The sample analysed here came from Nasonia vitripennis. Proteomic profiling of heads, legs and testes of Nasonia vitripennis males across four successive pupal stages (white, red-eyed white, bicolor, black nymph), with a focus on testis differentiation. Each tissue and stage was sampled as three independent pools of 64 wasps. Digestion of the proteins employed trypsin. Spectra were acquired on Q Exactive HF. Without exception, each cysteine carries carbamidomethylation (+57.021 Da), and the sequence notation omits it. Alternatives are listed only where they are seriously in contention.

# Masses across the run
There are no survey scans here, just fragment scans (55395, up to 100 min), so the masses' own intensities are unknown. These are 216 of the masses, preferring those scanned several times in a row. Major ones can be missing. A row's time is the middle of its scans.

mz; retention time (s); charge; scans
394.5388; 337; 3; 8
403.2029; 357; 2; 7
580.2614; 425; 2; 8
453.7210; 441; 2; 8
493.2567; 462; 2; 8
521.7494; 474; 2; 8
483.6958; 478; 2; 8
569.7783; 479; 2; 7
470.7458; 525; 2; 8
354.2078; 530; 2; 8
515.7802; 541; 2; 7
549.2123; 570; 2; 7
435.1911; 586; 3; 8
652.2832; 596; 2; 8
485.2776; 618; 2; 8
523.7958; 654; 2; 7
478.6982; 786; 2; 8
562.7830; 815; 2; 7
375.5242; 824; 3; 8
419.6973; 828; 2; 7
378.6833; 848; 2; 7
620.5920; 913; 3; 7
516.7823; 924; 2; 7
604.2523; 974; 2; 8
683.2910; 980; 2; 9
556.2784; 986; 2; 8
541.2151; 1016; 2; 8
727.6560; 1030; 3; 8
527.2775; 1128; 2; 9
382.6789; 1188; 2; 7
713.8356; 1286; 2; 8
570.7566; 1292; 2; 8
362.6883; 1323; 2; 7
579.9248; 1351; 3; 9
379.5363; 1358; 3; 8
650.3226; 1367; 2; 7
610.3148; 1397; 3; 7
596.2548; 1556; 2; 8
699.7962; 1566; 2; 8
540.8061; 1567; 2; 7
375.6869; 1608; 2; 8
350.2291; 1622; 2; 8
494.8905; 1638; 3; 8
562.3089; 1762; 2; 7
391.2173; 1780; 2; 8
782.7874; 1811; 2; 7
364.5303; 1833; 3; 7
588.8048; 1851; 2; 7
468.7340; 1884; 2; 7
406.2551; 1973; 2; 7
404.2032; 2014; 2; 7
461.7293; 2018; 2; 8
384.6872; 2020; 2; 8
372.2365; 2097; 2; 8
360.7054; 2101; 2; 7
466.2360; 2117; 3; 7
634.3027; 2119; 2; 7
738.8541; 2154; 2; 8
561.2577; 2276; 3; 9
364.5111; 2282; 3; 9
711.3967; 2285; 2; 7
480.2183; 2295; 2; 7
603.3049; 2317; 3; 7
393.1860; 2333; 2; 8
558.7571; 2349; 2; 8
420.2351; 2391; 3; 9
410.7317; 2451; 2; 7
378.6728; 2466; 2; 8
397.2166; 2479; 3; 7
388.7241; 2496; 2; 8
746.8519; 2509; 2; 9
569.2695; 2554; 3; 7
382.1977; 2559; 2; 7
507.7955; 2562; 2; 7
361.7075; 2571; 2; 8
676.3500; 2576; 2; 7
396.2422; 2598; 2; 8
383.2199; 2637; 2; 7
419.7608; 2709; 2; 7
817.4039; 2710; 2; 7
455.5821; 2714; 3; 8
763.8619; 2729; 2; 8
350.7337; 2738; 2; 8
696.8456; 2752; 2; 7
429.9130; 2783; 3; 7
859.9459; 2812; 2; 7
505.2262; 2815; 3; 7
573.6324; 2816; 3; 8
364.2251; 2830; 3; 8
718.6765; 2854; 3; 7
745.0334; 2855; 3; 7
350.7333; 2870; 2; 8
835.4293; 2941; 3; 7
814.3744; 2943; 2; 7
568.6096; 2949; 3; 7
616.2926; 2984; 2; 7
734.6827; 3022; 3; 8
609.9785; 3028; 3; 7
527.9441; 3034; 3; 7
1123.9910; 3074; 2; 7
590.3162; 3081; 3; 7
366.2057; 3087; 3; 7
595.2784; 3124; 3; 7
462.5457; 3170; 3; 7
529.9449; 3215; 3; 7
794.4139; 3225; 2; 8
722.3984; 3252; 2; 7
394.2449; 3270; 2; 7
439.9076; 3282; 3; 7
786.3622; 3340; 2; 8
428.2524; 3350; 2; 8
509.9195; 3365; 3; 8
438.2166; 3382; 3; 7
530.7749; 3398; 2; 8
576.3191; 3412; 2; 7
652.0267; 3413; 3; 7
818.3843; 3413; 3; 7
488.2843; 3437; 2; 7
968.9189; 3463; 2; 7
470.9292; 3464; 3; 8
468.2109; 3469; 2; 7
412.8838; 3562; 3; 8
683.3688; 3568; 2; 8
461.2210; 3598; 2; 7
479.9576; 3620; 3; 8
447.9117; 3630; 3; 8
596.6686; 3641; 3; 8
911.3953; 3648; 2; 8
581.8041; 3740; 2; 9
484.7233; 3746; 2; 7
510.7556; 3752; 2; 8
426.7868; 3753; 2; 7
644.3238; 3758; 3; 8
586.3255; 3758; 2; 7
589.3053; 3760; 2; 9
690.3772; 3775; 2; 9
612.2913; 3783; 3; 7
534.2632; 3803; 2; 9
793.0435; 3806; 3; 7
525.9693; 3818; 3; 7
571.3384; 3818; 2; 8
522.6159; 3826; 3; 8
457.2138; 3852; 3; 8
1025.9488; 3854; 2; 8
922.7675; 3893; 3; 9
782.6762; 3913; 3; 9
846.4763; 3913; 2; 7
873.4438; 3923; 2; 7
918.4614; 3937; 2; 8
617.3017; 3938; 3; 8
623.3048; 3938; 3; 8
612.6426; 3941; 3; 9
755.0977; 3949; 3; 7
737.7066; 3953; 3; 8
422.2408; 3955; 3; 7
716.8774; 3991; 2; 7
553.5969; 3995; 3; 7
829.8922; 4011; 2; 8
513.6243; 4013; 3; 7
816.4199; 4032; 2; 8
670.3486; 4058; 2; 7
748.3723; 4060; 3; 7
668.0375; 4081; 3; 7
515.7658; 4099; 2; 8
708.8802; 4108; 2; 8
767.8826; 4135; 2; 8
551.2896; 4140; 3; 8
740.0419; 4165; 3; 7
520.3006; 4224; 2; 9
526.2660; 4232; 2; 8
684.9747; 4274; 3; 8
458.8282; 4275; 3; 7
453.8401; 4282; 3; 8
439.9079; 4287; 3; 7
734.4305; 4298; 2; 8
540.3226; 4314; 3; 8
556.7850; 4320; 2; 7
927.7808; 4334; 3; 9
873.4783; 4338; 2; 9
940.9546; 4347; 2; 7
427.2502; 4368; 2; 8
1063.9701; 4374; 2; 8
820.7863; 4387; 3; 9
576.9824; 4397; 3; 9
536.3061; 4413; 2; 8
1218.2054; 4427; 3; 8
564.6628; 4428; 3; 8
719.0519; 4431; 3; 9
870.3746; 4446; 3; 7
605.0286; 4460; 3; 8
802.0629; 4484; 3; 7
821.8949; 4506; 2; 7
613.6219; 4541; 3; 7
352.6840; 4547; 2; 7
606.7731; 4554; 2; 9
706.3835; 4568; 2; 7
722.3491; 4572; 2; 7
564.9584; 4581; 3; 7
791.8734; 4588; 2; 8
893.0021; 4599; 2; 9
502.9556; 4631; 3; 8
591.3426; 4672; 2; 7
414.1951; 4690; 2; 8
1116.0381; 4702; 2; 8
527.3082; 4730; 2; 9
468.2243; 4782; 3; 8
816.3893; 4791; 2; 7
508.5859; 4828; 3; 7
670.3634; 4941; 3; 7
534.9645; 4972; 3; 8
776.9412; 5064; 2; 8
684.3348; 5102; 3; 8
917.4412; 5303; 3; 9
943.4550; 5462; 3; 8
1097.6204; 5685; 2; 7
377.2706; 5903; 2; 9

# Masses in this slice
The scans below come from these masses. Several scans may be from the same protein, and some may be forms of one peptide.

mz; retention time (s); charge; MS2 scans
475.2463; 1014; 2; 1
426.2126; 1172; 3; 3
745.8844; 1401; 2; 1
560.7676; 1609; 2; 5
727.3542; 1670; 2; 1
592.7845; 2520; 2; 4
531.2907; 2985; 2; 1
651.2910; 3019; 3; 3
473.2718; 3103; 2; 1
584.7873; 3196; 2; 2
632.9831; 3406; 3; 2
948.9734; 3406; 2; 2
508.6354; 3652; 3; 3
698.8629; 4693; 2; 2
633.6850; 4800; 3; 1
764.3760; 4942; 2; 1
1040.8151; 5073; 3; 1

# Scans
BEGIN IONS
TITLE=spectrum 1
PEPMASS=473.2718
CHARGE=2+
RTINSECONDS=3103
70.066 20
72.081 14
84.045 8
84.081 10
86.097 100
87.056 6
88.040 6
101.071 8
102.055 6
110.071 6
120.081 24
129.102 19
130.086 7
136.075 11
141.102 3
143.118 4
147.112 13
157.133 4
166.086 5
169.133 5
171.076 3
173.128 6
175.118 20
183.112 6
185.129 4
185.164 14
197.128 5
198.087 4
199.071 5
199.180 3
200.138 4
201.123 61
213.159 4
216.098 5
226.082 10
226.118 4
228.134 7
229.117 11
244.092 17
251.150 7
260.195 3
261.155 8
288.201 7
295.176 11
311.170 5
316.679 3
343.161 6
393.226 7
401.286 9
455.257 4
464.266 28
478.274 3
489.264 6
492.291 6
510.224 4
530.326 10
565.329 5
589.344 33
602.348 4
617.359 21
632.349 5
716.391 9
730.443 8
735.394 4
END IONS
ID: QSLSELIR (prob. 0.99)
Source protein: Beta-glucuronidase (A0A7M7PZT7)
Peak annotations: imm(E-H2O) (84.045) | imm(L/I) (86.097) | a1 (101.071) | imm(E) (102.055) | y1 (175.118) | b2-H2O (198.087) | b2-NH3 (199.071) | b2 (216.098) | y2 (288.201) | b3-H2O (311.170) | y3 (401.286) | precursor-H2O^2+ (464.266) | y4 (530.326) | y5 (617.359) | y6 (730.443)
Looks chimeric with: DLNLDINK, 2+, precursor 472.76. Ions: y1 (147.112) | b2 (229.117) | y2 (261.155) | b3 (343.161) | y4 (489.264) | y5 (602.348) | y6 (716.391)

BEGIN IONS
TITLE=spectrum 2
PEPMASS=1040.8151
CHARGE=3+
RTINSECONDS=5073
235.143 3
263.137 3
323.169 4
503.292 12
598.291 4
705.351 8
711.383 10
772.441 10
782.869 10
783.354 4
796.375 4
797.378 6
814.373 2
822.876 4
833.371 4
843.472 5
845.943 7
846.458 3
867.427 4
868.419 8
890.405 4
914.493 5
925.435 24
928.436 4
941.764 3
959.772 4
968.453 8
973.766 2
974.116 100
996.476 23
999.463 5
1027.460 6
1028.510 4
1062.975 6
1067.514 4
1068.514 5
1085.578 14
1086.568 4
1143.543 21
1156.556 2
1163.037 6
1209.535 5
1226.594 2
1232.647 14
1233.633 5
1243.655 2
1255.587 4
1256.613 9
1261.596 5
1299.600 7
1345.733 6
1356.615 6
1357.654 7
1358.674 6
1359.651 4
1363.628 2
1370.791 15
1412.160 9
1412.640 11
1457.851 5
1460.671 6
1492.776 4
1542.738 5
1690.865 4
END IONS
ID: AEPPQCLSLAWSTDGQTLFAGYSDNTIR + a sodium ion in place of a proton (+21.982 Da) (site open) (prob. 0.90)
Source protein: Small ribosomal subunit protein RACK1 (100117752, A0A7M7QRJ8)
Peak annotations: internal-PPQ (323.169) | y4 (503.292) | y6 (705.351) | b7 (796.375) | y7 (868.419) | y8 (925.435) | y25^3+ (941.764) | y26^3+ (974.116) | b9 (996.476) | y18^2+ (1027.460) | y19^2+ (1062.975) | b10 (1067.514) | b10 isotope (1068.514) | y10 (1143.543) | y21^2+ (1163.037) | y11 (1256.613) | y23^2+ (1299.600) | y12 (1357.654) | y24^2+ (1363.628) | y25^2+ (1412.160) | y26^2+ (1460.671) | y14 (1542.738)

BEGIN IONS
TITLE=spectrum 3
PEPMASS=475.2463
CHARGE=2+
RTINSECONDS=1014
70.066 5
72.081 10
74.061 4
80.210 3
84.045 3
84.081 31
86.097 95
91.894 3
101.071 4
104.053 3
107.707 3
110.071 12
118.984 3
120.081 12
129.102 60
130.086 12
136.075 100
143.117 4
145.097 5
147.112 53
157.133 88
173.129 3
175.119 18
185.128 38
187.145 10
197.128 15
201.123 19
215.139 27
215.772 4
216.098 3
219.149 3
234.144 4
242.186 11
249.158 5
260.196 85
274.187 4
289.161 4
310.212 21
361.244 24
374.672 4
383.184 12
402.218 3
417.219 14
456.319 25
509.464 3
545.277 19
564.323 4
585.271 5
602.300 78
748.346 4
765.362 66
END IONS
ID: ALYGQQNR (prob. 0.99)
Source protein: Beta-glucuronidase (A0A7M7PZT7)
Peak annotations: imm(Q-NH3) (84.045) | imm(L/I) (86.097) | imm(Q) (101.071) | imm(Y) (136.075) | a2 (157.133) | y1 (175.119) | b2 (185.128) | y2 (289.161) | y6-NH3^2+ (374.672) | y6^2+ (383.184) | y3 (417.219) | y4 (545.277) | y5-NH3 (585.271) | y5 (602.300) | y6 (765.362)

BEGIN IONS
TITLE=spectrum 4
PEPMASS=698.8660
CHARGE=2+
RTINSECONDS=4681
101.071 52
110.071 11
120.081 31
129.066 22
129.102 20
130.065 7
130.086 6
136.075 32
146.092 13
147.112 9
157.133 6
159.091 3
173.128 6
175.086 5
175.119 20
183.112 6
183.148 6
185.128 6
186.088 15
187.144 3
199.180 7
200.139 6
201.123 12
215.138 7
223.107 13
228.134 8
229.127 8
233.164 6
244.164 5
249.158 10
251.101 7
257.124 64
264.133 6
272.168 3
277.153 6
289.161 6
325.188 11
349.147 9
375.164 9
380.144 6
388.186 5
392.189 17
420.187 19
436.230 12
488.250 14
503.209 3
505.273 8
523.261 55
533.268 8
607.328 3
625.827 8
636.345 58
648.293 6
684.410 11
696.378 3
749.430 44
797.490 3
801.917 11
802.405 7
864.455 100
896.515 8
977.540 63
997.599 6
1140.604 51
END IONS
ID: AGQYLDIISFNR (prob. 0.99)
Source protein: Beta-glucuronidase (A0A7M7PZT7)
Peak annotations: a2 (101.071) | imm(F) (120.081) | b2 (129.066) | imm(Y) (136.075) | internal-IS-CO (173.128) | y1 (175.119) | internal-IS-H2O (183.112) | internal-GQ (186.088) | internal-IS (201.123) | a3 (229.127) | internal-YL-CO (249.158) | b3 (257.124) | internal-YL (277.153) | y2 (289.161) | internal-GQY (349.147) | b4 (420.187) | y3 (436.230) | a5 (505.273) | y4 (523.261) | b5 (533.268) | y10-H2O^2+ (625.827) | y5 (636.345) | b6 (648.293) | y6 (749.430) | y7 (864.455) | y8 (977.540) | y9 (1140.604)

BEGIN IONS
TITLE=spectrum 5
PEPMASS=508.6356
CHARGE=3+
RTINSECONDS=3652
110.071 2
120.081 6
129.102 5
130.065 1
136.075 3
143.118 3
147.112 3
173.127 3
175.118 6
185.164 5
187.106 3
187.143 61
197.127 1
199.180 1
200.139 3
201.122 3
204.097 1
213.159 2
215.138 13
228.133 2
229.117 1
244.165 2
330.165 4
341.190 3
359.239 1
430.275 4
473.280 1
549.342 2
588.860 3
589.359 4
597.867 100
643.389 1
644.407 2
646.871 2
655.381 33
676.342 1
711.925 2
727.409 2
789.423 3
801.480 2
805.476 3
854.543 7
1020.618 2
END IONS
ID: TLDPSRPITIALAR (prob. 0.99)
Source protein: Beta-glucuronidase (A0A7M7PZT7)
Peak annotations: y1 (175.118) | a2 (187.143) | b2-H2O (197.127) | internal-LD-CO (201.122) | b2 (215.138) | internal-LD (229.117) | b3 (330.165) | internal-PSR (341.190) | y3 (359.239) | y4 (430.275) | y10^2+ (549.342) | y11-H2O^2+ (588.860) | y11-NH3^2+ (589.359) | y11^2+ (597.867) | y6 (644.407) | y12-NH3^2+ (646.871) | y12^2+ (655.381) | y13^2+ (711.925) | y8 (854.543)

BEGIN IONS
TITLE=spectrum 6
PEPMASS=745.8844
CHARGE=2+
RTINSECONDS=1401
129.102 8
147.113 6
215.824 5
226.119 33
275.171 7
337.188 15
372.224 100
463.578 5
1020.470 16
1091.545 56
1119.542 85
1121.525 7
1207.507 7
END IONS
ID: LTRDEANYGVPQK (prob. 0.90)
Source protein: Small ribosomal subunit protein RACK1 (100117752, A0A7M7QRJ8)
Peak annotations: y1-H2O (129.102) | y1 (147.113) | internal-PQ (226.119) | y2 (275.171) | y3 (372.224) | b9 (1020.470) | a10 (1091.545) | b10 (1119.542)

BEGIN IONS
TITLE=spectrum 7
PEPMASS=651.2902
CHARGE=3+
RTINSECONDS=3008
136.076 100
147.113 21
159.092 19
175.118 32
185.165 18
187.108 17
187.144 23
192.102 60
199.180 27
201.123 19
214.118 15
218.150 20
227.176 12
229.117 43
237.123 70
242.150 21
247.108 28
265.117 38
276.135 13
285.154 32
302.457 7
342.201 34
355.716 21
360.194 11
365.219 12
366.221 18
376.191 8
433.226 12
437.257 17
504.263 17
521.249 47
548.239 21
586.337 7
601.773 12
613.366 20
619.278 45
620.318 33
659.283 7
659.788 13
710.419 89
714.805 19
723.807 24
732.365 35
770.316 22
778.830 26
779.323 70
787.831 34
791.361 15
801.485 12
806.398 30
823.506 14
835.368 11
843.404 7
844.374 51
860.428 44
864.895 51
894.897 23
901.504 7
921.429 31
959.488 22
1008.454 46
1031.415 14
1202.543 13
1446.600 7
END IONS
ID: YTIQEDGHSDWVSCVR (prob. 0.99)
Source protein: Small ribosomal subunit protein RACK1 (100117752, A0A7M7QRJ8)
Peak annotations: imm(Y) (136.076) | imm(W) (159.092) | y1 (175.118) | internal-VS (187.108) | a2 (237.123) | internal-IQ (242.150) | b2-H2O (247.108) | b2 (265.117) | b3-H2O (360.194) | y4 (521.249) | y10^2+ (601.773) | y5 (620.318) | y11^2+ (659.283) | y12-H2O^2+ (714.805) | y12^2+ (723.807) | y13-H2O^2+ (778.830) | y13-NH3^2+ (779.323) | y13^2+ (787.831) | y6 (806.398) | y14-H2O^2+ (835.368) | y14^2+ (844.374) | y15^2+ (894.897) | y7 (921.429) | y8 (1008.454) | y10 (1202.543) | y12 (1446.600)

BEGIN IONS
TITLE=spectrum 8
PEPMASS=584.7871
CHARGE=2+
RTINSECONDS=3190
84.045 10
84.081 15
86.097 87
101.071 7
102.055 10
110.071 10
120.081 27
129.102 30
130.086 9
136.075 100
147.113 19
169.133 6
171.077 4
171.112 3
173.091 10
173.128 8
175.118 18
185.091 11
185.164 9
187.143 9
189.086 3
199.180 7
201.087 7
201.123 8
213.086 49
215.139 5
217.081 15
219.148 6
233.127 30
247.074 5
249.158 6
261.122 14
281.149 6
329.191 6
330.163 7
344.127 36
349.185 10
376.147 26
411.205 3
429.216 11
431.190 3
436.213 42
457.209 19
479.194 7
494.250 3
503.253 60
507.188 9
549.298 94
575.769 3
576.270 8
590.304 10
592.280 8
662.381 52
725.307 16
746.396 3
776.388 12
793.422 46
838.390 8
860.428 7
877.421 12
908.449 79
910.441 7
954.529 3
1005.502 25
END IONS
ID: YPDMILSSSR (prob. 0.99)
Source protein: Small ribosomal subunit protein RACK1 (100117752, A0A7M7QRJ8)
Peak annotations: imm(L/I) (86.097) | imm(Y) (136.075) | internal-LS-CO (173.128) | y1 (175.118) | internal-PD-CO (185.091) | internal-LS (201.123) | internal-PD (213.086) | a2 (233.127) | internal-DM (247.074) | b2 (261.122) | internal-PDM (344.127) | y3 (349.185) | b3 (376.147) | y4 (436.213) | internal-PDMI (457.209) | a4 (479.194) | y9-H2O^2+ (494.250) | y9^2+ (503.253) | b4 (507.188) | y5 (549.298) | precursor-NH3^2+ (576.270) | y6 (662.381) | y7-NH3 (776.388) | y7 (793.422) | y8 (908.449) | y9 (1005.502)

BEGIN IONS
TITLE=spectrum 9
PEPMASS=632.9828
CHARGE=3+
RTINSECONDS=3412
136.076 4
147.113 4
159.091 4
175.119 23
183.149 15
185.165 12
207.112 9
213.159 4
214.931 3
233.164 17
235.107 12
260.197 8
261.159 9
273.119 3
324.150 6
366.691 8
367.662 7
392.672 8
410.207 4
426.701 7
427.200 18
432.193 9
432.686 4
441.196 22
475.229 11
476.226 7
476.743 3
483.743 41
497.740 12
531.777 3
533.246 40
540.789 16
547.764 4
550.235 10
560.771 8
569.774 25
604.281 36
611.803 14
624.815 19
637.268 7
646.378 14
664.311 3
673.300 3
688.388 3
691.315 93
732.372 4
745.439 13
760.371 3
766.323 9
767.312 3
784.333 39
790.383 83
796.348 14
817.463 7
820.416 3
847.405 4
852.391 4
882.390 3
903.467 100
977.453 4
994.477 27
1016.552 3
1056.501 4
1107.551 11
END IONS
ID: FSPNHSNPIIVSAGWDR (prob. 0.99)
Source protein: Small ribosomal subunit protein RACK1 (100117752, A0A7M7QRJ8)
Peak annotations: imm(W) (159.091) | y1 (175.119) | internal-IV-CO (185.165) | a2 (207.112) | internal-IV (213.159) | b2 (235.107) | y2-NH3 (273.119) | b7^2+ (392.672) | b8-H2O^2+ (432.193) | b8-NH3^2+ (432.686) | b8^2+ (441.196) | y3 (476.226) | b9^2+ (497.740) | y4 (533.246) | internal-PNHSN (550.235) | y5 (604.281) | y6-H2O (673.300) | y6 (691.315) | b7-H2O (766.323) | b7-NH3 (767.312) | b7 (784.333) | y7 (790.383) | y8 (903.467) | b9-NH3 (977.453) | b9 (994.477) | y9 (1016.552) | b10 (1107.551)

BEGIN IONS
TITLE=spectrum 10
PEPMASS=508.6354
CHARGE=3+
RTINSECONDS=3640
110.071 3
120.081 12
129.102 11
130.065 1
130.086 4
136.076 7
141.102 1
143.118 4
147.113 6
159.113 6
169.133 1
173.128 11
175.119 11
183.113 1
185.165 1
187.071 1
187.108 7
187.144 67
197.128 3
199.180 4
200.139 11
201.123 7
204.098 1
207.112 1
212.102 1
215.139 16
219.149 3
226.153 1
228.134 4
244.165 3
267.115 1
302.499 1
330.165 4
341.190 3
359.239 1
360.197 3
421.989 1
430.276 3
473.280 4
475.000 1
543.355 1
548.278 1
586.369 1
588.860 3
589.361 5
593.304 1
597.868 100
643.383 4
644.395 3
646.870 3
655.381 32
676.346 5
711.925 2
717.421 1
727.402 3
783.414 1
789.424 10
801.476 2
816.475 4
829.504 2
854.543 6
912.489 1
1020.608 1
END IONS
The same precursor as scan 5 and at about the same time. Recurring here: scan 5's b3, y1, y3, y4, y8, y11^2+, y12^2+ and y13^2+.
ID: TLDPSRPITIALAR (prob. 0.99)
Source protein: Beta-glucuronidase (A0A7M7PZT7)
Peak annotations: y1 (175.119) | a2 (187.144) | b2-H2O (197.128) | b2 (215.139) | b3 (330.165) | internal-PSR (341.190) | y3 (359.239) | y4 (430.276) | y5 (543.355) | y11-H2O^2+ (588.860) | y11-NH3^2+ (589.361) | y11^2+ (597.868) | y12-NH3^2+ (646.870) | y12^2+ (655.381) | y13^2+ (711.925) | y8 (854.543)

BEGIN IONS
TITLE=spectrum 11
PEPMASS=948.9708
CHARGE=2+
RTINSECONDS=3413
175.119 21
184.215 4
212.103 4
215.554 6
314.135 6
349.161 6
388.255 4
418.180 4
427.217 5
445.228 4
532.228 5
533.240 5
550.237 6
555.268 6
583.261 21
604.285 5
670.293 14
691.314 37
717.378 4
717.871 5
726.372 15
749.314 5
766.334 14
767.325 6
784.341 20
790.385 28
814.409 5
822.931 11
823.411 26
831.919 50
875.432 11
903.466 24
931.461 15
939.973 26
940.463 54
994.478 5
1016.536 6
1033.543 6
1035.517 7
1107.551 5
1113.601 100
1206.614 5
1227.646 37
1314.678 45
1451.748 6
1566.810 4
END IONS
The same neutral mass as scan 9, at another charge and at about the same time. The peaks in common include that scan's b9, b10, y1, y4, y5, y6, y7 and y8.
ID: FSPNHSNPIIVSAGWDR (prob. 0.99)
Source protein: Small ribosomal subunit protein RACK1 (100117752, A0A7M7QRJ8)
Peak annotations: y1 (175.119) | internal-PN (212.103) | internal-PNH (349.161) | y4 (533.240) | internal-PNHSN (550.237) | a5 (555.268) | b5 (583.261) | y5 (604.285) | b6 (670.293) | y6 (691.314) | y13^2+ (726.372) | b7-H2O (766.334) | b7 (784.341) | y7 (790.385) | y15-NH3^2+ (823.411) | y15^2+ (831.919) | y16^2+ (875.432) | y8 (903.466) | precursor-H2O^2+ (939.973) | precursor-NH3^2+ (940.463) | b9 (994.478) | b10 (1107.551) | y10 (1113.601) | b11 (1206.614) | y11 (1227.646) | y12 (1314.678) | y13 (1451.748)

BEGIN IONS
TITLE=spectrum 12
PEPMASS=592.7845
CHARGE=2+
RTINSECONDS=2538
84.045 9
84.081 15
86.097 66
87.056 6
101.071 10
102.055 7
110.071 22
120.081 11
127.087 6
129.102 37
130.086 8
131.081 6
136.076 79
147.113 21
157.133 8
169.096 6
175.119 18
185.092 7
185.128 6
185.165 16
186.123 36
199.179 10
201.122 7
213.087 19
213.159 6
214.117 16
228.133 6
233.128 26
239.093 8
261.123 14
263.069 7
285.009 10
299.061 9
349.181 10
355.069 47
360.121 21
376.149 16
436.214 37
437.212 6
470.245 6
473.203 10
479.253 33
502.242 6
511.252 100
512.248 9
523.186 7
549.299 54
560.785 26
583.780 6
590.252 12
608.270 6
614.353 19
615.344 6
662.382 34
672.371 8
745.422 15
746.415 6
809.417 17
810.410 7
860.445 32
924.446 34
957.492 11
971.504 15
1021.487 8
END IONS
Relative to scan 8, the neutral mass is about 15.99 Da heavier. The peaks in common include that scan's b2, b3, y1, y3, y4, y5 and y6. Moved by the same mass, divided by the ion's charge: that scan's b4 to 523.186, y7 to 809.417, y8 to 924.446, y9 to 1021.487, y9^2+ to 511.252.
ID: YPDM[Oxidation]ILSSSR (prob. 0.99)
Source protein: Small ribosomal subunit protein RACK1 (100117752, A0A7M7QRJ8)
Peak annotations: imm(L/I) (86.097) | imm(Y) (136.076) | y1 (175.119) | internal-PD-CO (185.092) | internal-LS (201.122) | internal-PD (213.087) | a2 (233.128) | b2 (261.123) | internal-DM[Oxidation] (263.069) | y3 (349.181) | internal-PDM[Oxidation] (360.121) | b3 (376.149) | y4 (436.214) | internal-PDM[Oxidation]I (473.203) | y9-CH4SO^2+ (479.253) | y9-H2O^2+ (502.242) | y9^2+ (511.252) | b4 (523.186) | y5 (549.299) | precursor-CH4SO^2+ (560.785) | precursor-H2O^2+ (583.780) | y6 (662.382) | y7-CH4SO (745.422) | y7 (809.417) | y8-CH4SO (860.445) | y8 (924.446) | y9-CH4SO (957.492) | y9 (1021.487)

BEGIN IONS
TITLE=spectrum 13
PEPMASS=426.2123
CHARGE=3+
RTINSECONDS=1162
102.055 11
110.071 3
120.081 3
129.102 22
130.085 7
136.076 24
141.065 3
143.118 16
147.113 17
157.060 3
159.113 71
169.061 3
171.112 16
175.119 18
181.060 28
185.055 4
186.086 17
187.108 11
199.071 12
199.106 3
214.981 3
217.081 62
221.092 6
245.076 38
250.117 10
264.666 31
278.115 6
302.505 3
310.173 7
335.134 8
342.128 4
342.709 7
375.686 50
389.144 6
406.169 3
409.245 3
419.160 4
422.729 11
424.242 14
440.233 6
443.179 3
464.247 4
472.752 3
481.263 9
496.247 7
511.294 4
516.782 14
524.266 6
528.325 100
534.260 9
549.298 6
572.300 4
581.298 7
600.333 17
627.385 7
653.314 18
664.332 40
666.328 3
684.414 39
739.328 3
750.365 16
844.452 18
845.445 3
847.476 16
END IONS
ID: DEANYGVPQKR (prob. 0.99)
Source protein: Small ribosomal subunit protein RACK1 (100117752, A0A7M7QRJ8)
Peak annotations: imm(E) (102.055) | imm(Y) (136.076) | y1 (175.119) | internal-AN (186.086) | a2 (217.081) | internal-YG (221.092) | b2 (245.076) | internal-NY-CO (250.117) | y4^2+ (264.666) | internal-NY (278.115) | internal-NYG (335.134) | y6^2+ (342.709) | internal-ANYG (406.169) | y7^2+ (424.242) | y8-NH3^2+ (472.752) | y8^2+ (481.263) | y4-NH3 (511.294) | y9^2+ (516.782) | y4 (528.325) | y10-H2O^2+ (572.300) | y10^2+ (581.298) | y6 (684.414) | y7 (847.476)

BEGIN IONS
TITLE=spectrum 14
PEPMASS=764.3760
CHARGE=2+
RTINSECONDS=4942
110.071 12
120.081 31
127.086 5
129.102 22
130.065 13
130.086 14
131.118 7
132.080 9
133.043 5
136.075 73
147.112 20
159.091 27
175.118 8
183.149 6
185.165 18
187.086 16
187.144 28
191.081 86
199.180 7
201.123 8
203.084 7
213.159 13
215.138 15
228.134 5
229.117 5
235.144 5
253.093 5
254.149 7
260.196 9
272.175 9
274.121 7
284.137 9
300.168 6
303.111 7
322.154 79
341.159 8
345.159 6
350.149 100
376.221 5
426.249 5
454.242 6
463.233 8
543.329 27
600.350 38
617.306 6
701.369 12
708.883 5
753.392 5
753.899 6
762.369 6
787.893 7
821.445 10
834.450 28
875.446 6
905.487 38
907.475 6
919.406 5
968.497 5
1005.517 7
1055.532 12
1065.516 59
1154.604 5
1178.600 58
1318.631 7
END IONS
ID: YWLCAAYGPWIK (prob. 0.99)
Source protein: Small ribosomal subunit protein RACK1 (100117752, A0A7M7QRJ8)
Peak annotations: y1-H2O (129.102) | y1-NH3 (130.086) | imm(C(cam)) (133.043) | imm(Y) (136.075) | y1 (147.112) | imm(W) (159.091) | y2 (260.196) | internal-WL-CO (272.175) | internal-LC (274.121) | internal-PW (284.137) | internal-WL (300.168) | internal-CAA (303.111) | a2 (322.154) | internal-GPW (341.159) | internal-LCA (345.159) | b2 (350.149) | internal-GPWI (454.242) | b3 (463.233) | y4 (543.329) | y5 (600.350) | y7 (834.450) | y8 (905.487) | y9 (1065.516) | y10 (1178.600)

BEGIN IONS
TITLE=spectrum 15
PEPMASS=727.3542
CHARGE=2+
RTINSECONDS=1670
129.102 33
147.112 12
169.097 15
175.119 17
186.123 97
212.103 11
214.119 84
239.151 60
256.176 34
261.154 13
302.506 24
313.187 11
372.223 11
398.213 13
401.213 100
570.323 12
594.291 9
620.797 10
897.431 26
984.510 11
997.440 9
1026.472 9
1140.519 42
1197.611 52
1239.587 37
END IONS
ID: NVVNEAQNWHNK via the M+1 peak (prob. 0.99)
Source protein: Beta-glucuronidase (A0A7M7PZT7)
Peak annotations: y1-H2O (129.102) | y1 (147.112) | a2 (186.123) | b2 (214.119) | y2 (261.154) | b3 (313.187) | y3 (398.213) | y7 (897.431) | y8 (1026.472) | y9 (1140.519) | y10 (1239.587)

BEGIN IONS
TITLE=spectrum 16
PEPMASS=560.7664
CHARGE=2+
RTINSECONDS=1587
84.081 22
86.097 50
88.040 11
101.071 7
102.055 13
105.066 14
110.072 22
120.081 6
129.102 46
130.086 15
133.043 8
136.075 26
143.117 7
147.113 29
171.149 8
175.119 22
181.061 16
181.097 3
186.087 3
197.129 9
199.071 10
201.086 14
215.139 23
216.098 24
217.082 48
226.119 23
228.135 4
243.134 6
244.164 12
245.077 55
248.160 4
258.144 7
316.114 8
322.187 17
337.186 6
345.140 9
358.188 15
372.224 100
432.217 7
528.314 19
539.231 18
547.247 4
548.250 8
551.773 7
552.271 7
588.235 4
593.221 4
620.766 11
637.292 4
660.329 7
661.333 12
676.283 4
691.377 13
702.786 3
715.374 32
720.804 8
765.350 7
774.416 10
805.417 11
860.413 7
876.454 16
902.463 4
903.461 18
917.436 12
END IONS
Against scan 13, the neutral mass is about 156.10 Da lighter. Shared peaks include scan 13's b2. Shifted by that mass: scan 13's y4 to 372.224 (y3 here), y6 to 528.314 (y5 here), y7 to 691.377 (y6 here).
ID: DEANYGVPQK (prob. 0.99)
Source protein: Small ribosomal subunit protein RACK1 (100117752, A0A7M7QRJ8)
Peak annotations: imm(K-NH3) (84.081) | a1 (88.040) | imm(Q) (101.071) | imm(E) (102.055) | y1-H2O (129.102) | y1-NH3 (130.086) | imm(Y) (136.075) | y1 (147.113) | a2 (217.082) | b2 (245.077) | y2-NH3 (258.144) | b3 (316.114) | y3 (372.224) | y5 (528.314) | b5 (593.221) | y6 (691.377) | y7 (805.417) | y8 (876.454)
Looks chimeric with: SQELIDQER, 2+, precursor 559.28. Ions: y1 (175.119) | b2 (216.098) | b3 (345.140) | y3 (432.217) | y4 (547.247) | y5 (660.329) | y7 (902.463)

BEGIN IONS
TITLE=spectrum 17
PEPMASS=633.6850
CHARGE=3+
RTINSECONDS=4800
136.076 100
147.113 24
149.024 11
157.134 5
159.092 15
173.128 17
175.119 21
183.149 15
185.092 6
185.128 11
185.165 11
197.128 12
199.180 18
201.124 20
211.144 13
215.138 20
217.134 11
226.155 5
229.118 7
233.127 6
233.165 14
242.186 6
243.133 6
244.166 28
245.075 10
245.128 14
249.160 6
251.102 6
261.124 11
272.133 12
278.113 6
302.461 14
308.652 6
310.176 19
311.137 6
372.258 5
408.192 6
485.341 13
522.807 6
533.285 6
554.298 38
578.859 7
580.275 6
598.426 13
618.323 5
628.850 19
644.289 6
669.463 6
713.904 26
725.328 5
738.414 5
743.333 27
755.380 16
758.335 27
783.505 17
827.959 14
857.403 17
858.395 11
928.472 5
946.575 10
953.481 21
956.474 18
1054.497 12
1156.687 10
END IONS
ID: YPYFTAPLYNAILKPK (prob. 0.99)
Source protein: Uncharacterized protein (A0A7M7LQR0)
Peak annotations: imm(Y) (136.076) | y1 (147.113) | y2-H2O (226.155) | a2 (233.127) | y2 (244.166) | b2 (261.124) | y3 (372.258) | internal-PYF (408.192) | y4 (485.341) | y10^2+ (578.859) | internal-PYFTA (580.275) | y5 (598.426) | y6 (669.463) | b6-H2O (725.328) | b6 (743.333) | y7 (783.505) | y8 (946.575) | b8 (953.481) | y10 (1156.687)

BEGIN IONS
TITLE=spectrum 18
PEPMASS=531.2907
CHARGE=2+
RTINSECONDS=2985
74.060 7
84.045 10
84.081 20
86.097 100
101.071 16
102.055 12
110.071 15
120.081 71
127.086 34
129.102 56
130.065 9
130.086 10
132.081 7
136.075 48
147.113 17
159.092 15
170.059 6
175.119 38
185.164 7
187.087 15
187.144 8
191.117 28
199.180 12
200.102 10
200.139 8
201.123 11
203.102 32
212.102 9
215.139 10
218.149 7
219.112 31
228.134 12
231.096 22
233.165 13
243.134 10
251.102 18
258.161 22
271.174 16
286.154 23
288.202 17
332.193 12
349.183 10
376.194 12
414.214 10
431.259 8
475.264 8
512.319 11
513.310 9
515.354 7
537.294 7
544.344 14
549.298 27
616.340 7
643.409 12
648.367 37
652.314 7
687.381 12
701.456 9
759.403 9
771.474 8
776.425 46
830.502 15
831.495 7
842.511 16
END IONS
ID: VWQVSISSR (prob. 0.99)
Source protein: Small ribosomal subunit protein RACK1 (100117752, A0A7M7QRJ8)
Peak annotations: imm(Q-NH3) (84.045) | imm(L/I) (86.097) | imm(Q) (101.071) | imm(W) (159.092) | y1 (175.119) | a2 (258.161) | b2 (286.154) | y3 (349.183) | b3 (414.214) | y5 (549.298) | y6 (648.367) | y7-NH3 (759.403) | y7 (776.425)
Looks chimeric with: FAAQVLVGAGK, 2+, precursor 530.81. Ions: y1 (147.113) | b2 (219.112) | y4 (332.193) | y5 (431.259) | y6 (544.344) | y7 (643.409) | y8 (771.474) | y9 (842.511)

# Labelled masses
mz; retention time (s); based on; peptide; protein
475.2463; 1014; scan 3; ALYGQQNR; Beta-glucuronidase (A0A7M7PZT7)
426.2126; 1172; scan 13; DEANYGVPQKR; Small ribosomal subunit protein RACK1 (A0A7M7QRJ8)
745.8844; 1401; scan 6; LTRDEANYGVPQK; Small ribosomal subunit protein RACK1 (A0A7M7QRJ8)
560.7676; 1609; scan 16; DEANYGVPQK; Small ribosomal subunit protein RACK1 (A0A7M7QRJ8)
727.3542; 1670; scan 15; NVVNEAQNWHNK via the M+1 peak; Beta-glucuronidase (A0A7M7PZT7)
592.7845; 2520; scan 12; YPDM[Oxidation]ILSSSR; Small ribosomal subunit protein RACK1 (A0A7M7QRJ8)
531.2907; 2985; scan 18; VWQVSISSR; Small ribosomal subunit protein RACK1 (A0A7M7QRJ8)
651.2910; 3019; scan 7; YTIQEDGHSDWVSCVR; Small ribosomal subunit protein RACK1 (A0A7M7QRJ8)
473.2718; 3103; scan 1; QSLSELIR; Beta-glucuronidase (A0A7M7PZT7)
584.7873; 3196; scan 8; YPDMILSSSR; Small ribosomal subunit protein RACK1 (A0A7M7QRJ8)
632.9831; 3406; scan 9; FSPNHSNPIIVSAGWDR; Small ribosomal subunit protein RACK1 (A0A7M7QRJ8)
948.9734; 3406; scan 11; FSPNHSNPIIVSAGWDR; Small ribosomal subunit protein RACK1 (A0A7M7QRJ8)
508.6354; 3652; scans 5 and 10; TLDPSRPITIALAR; Beta-glucuronidase (A0A7M7PZT7)
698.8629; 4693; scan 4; AGQYLDIISFNR; Beta-glucuronidase (A0A7M7PZT7)
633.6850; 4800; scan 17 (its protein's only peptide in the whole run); YPYFTAPLYNAILKPK; Uncharacterized protein (A0A7M7LQR0) (rests on one peptide)
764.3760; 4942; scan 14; YWLCAAYGPWIK; Small ribosomal subunit protein RACK1 (A0A7M7QRJ8)
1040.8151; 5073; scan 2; AEPPQCLSLAWSTDGQTLFAGYSDNTIR with a sodium ion in place of a proton (+21.982 Da); the site is not settled; Small ribosomal subunit protein RACK1 (A0A7M7QRJ8)

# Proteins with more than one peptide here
- Scans 1, 3, 4, 5, 10 and 15: 5 peptides of Beta-glucuronidase (A0A7M7PZT7). These scans cover residues 205-212, 470-477, 514-527, 534-545 and 562-573 of its 695 residues.
- Scans 2, 6, 7, 8, 9, 11, 12, 13, 14, 16 and 18: 9 peptides of Small ribosomal subunit protein RACK1 (100117752, A0A7M7QRJ8). These scans cover residues 27-36, 45-58, 140-172, 246-257 and 281-317 of its 317 residues.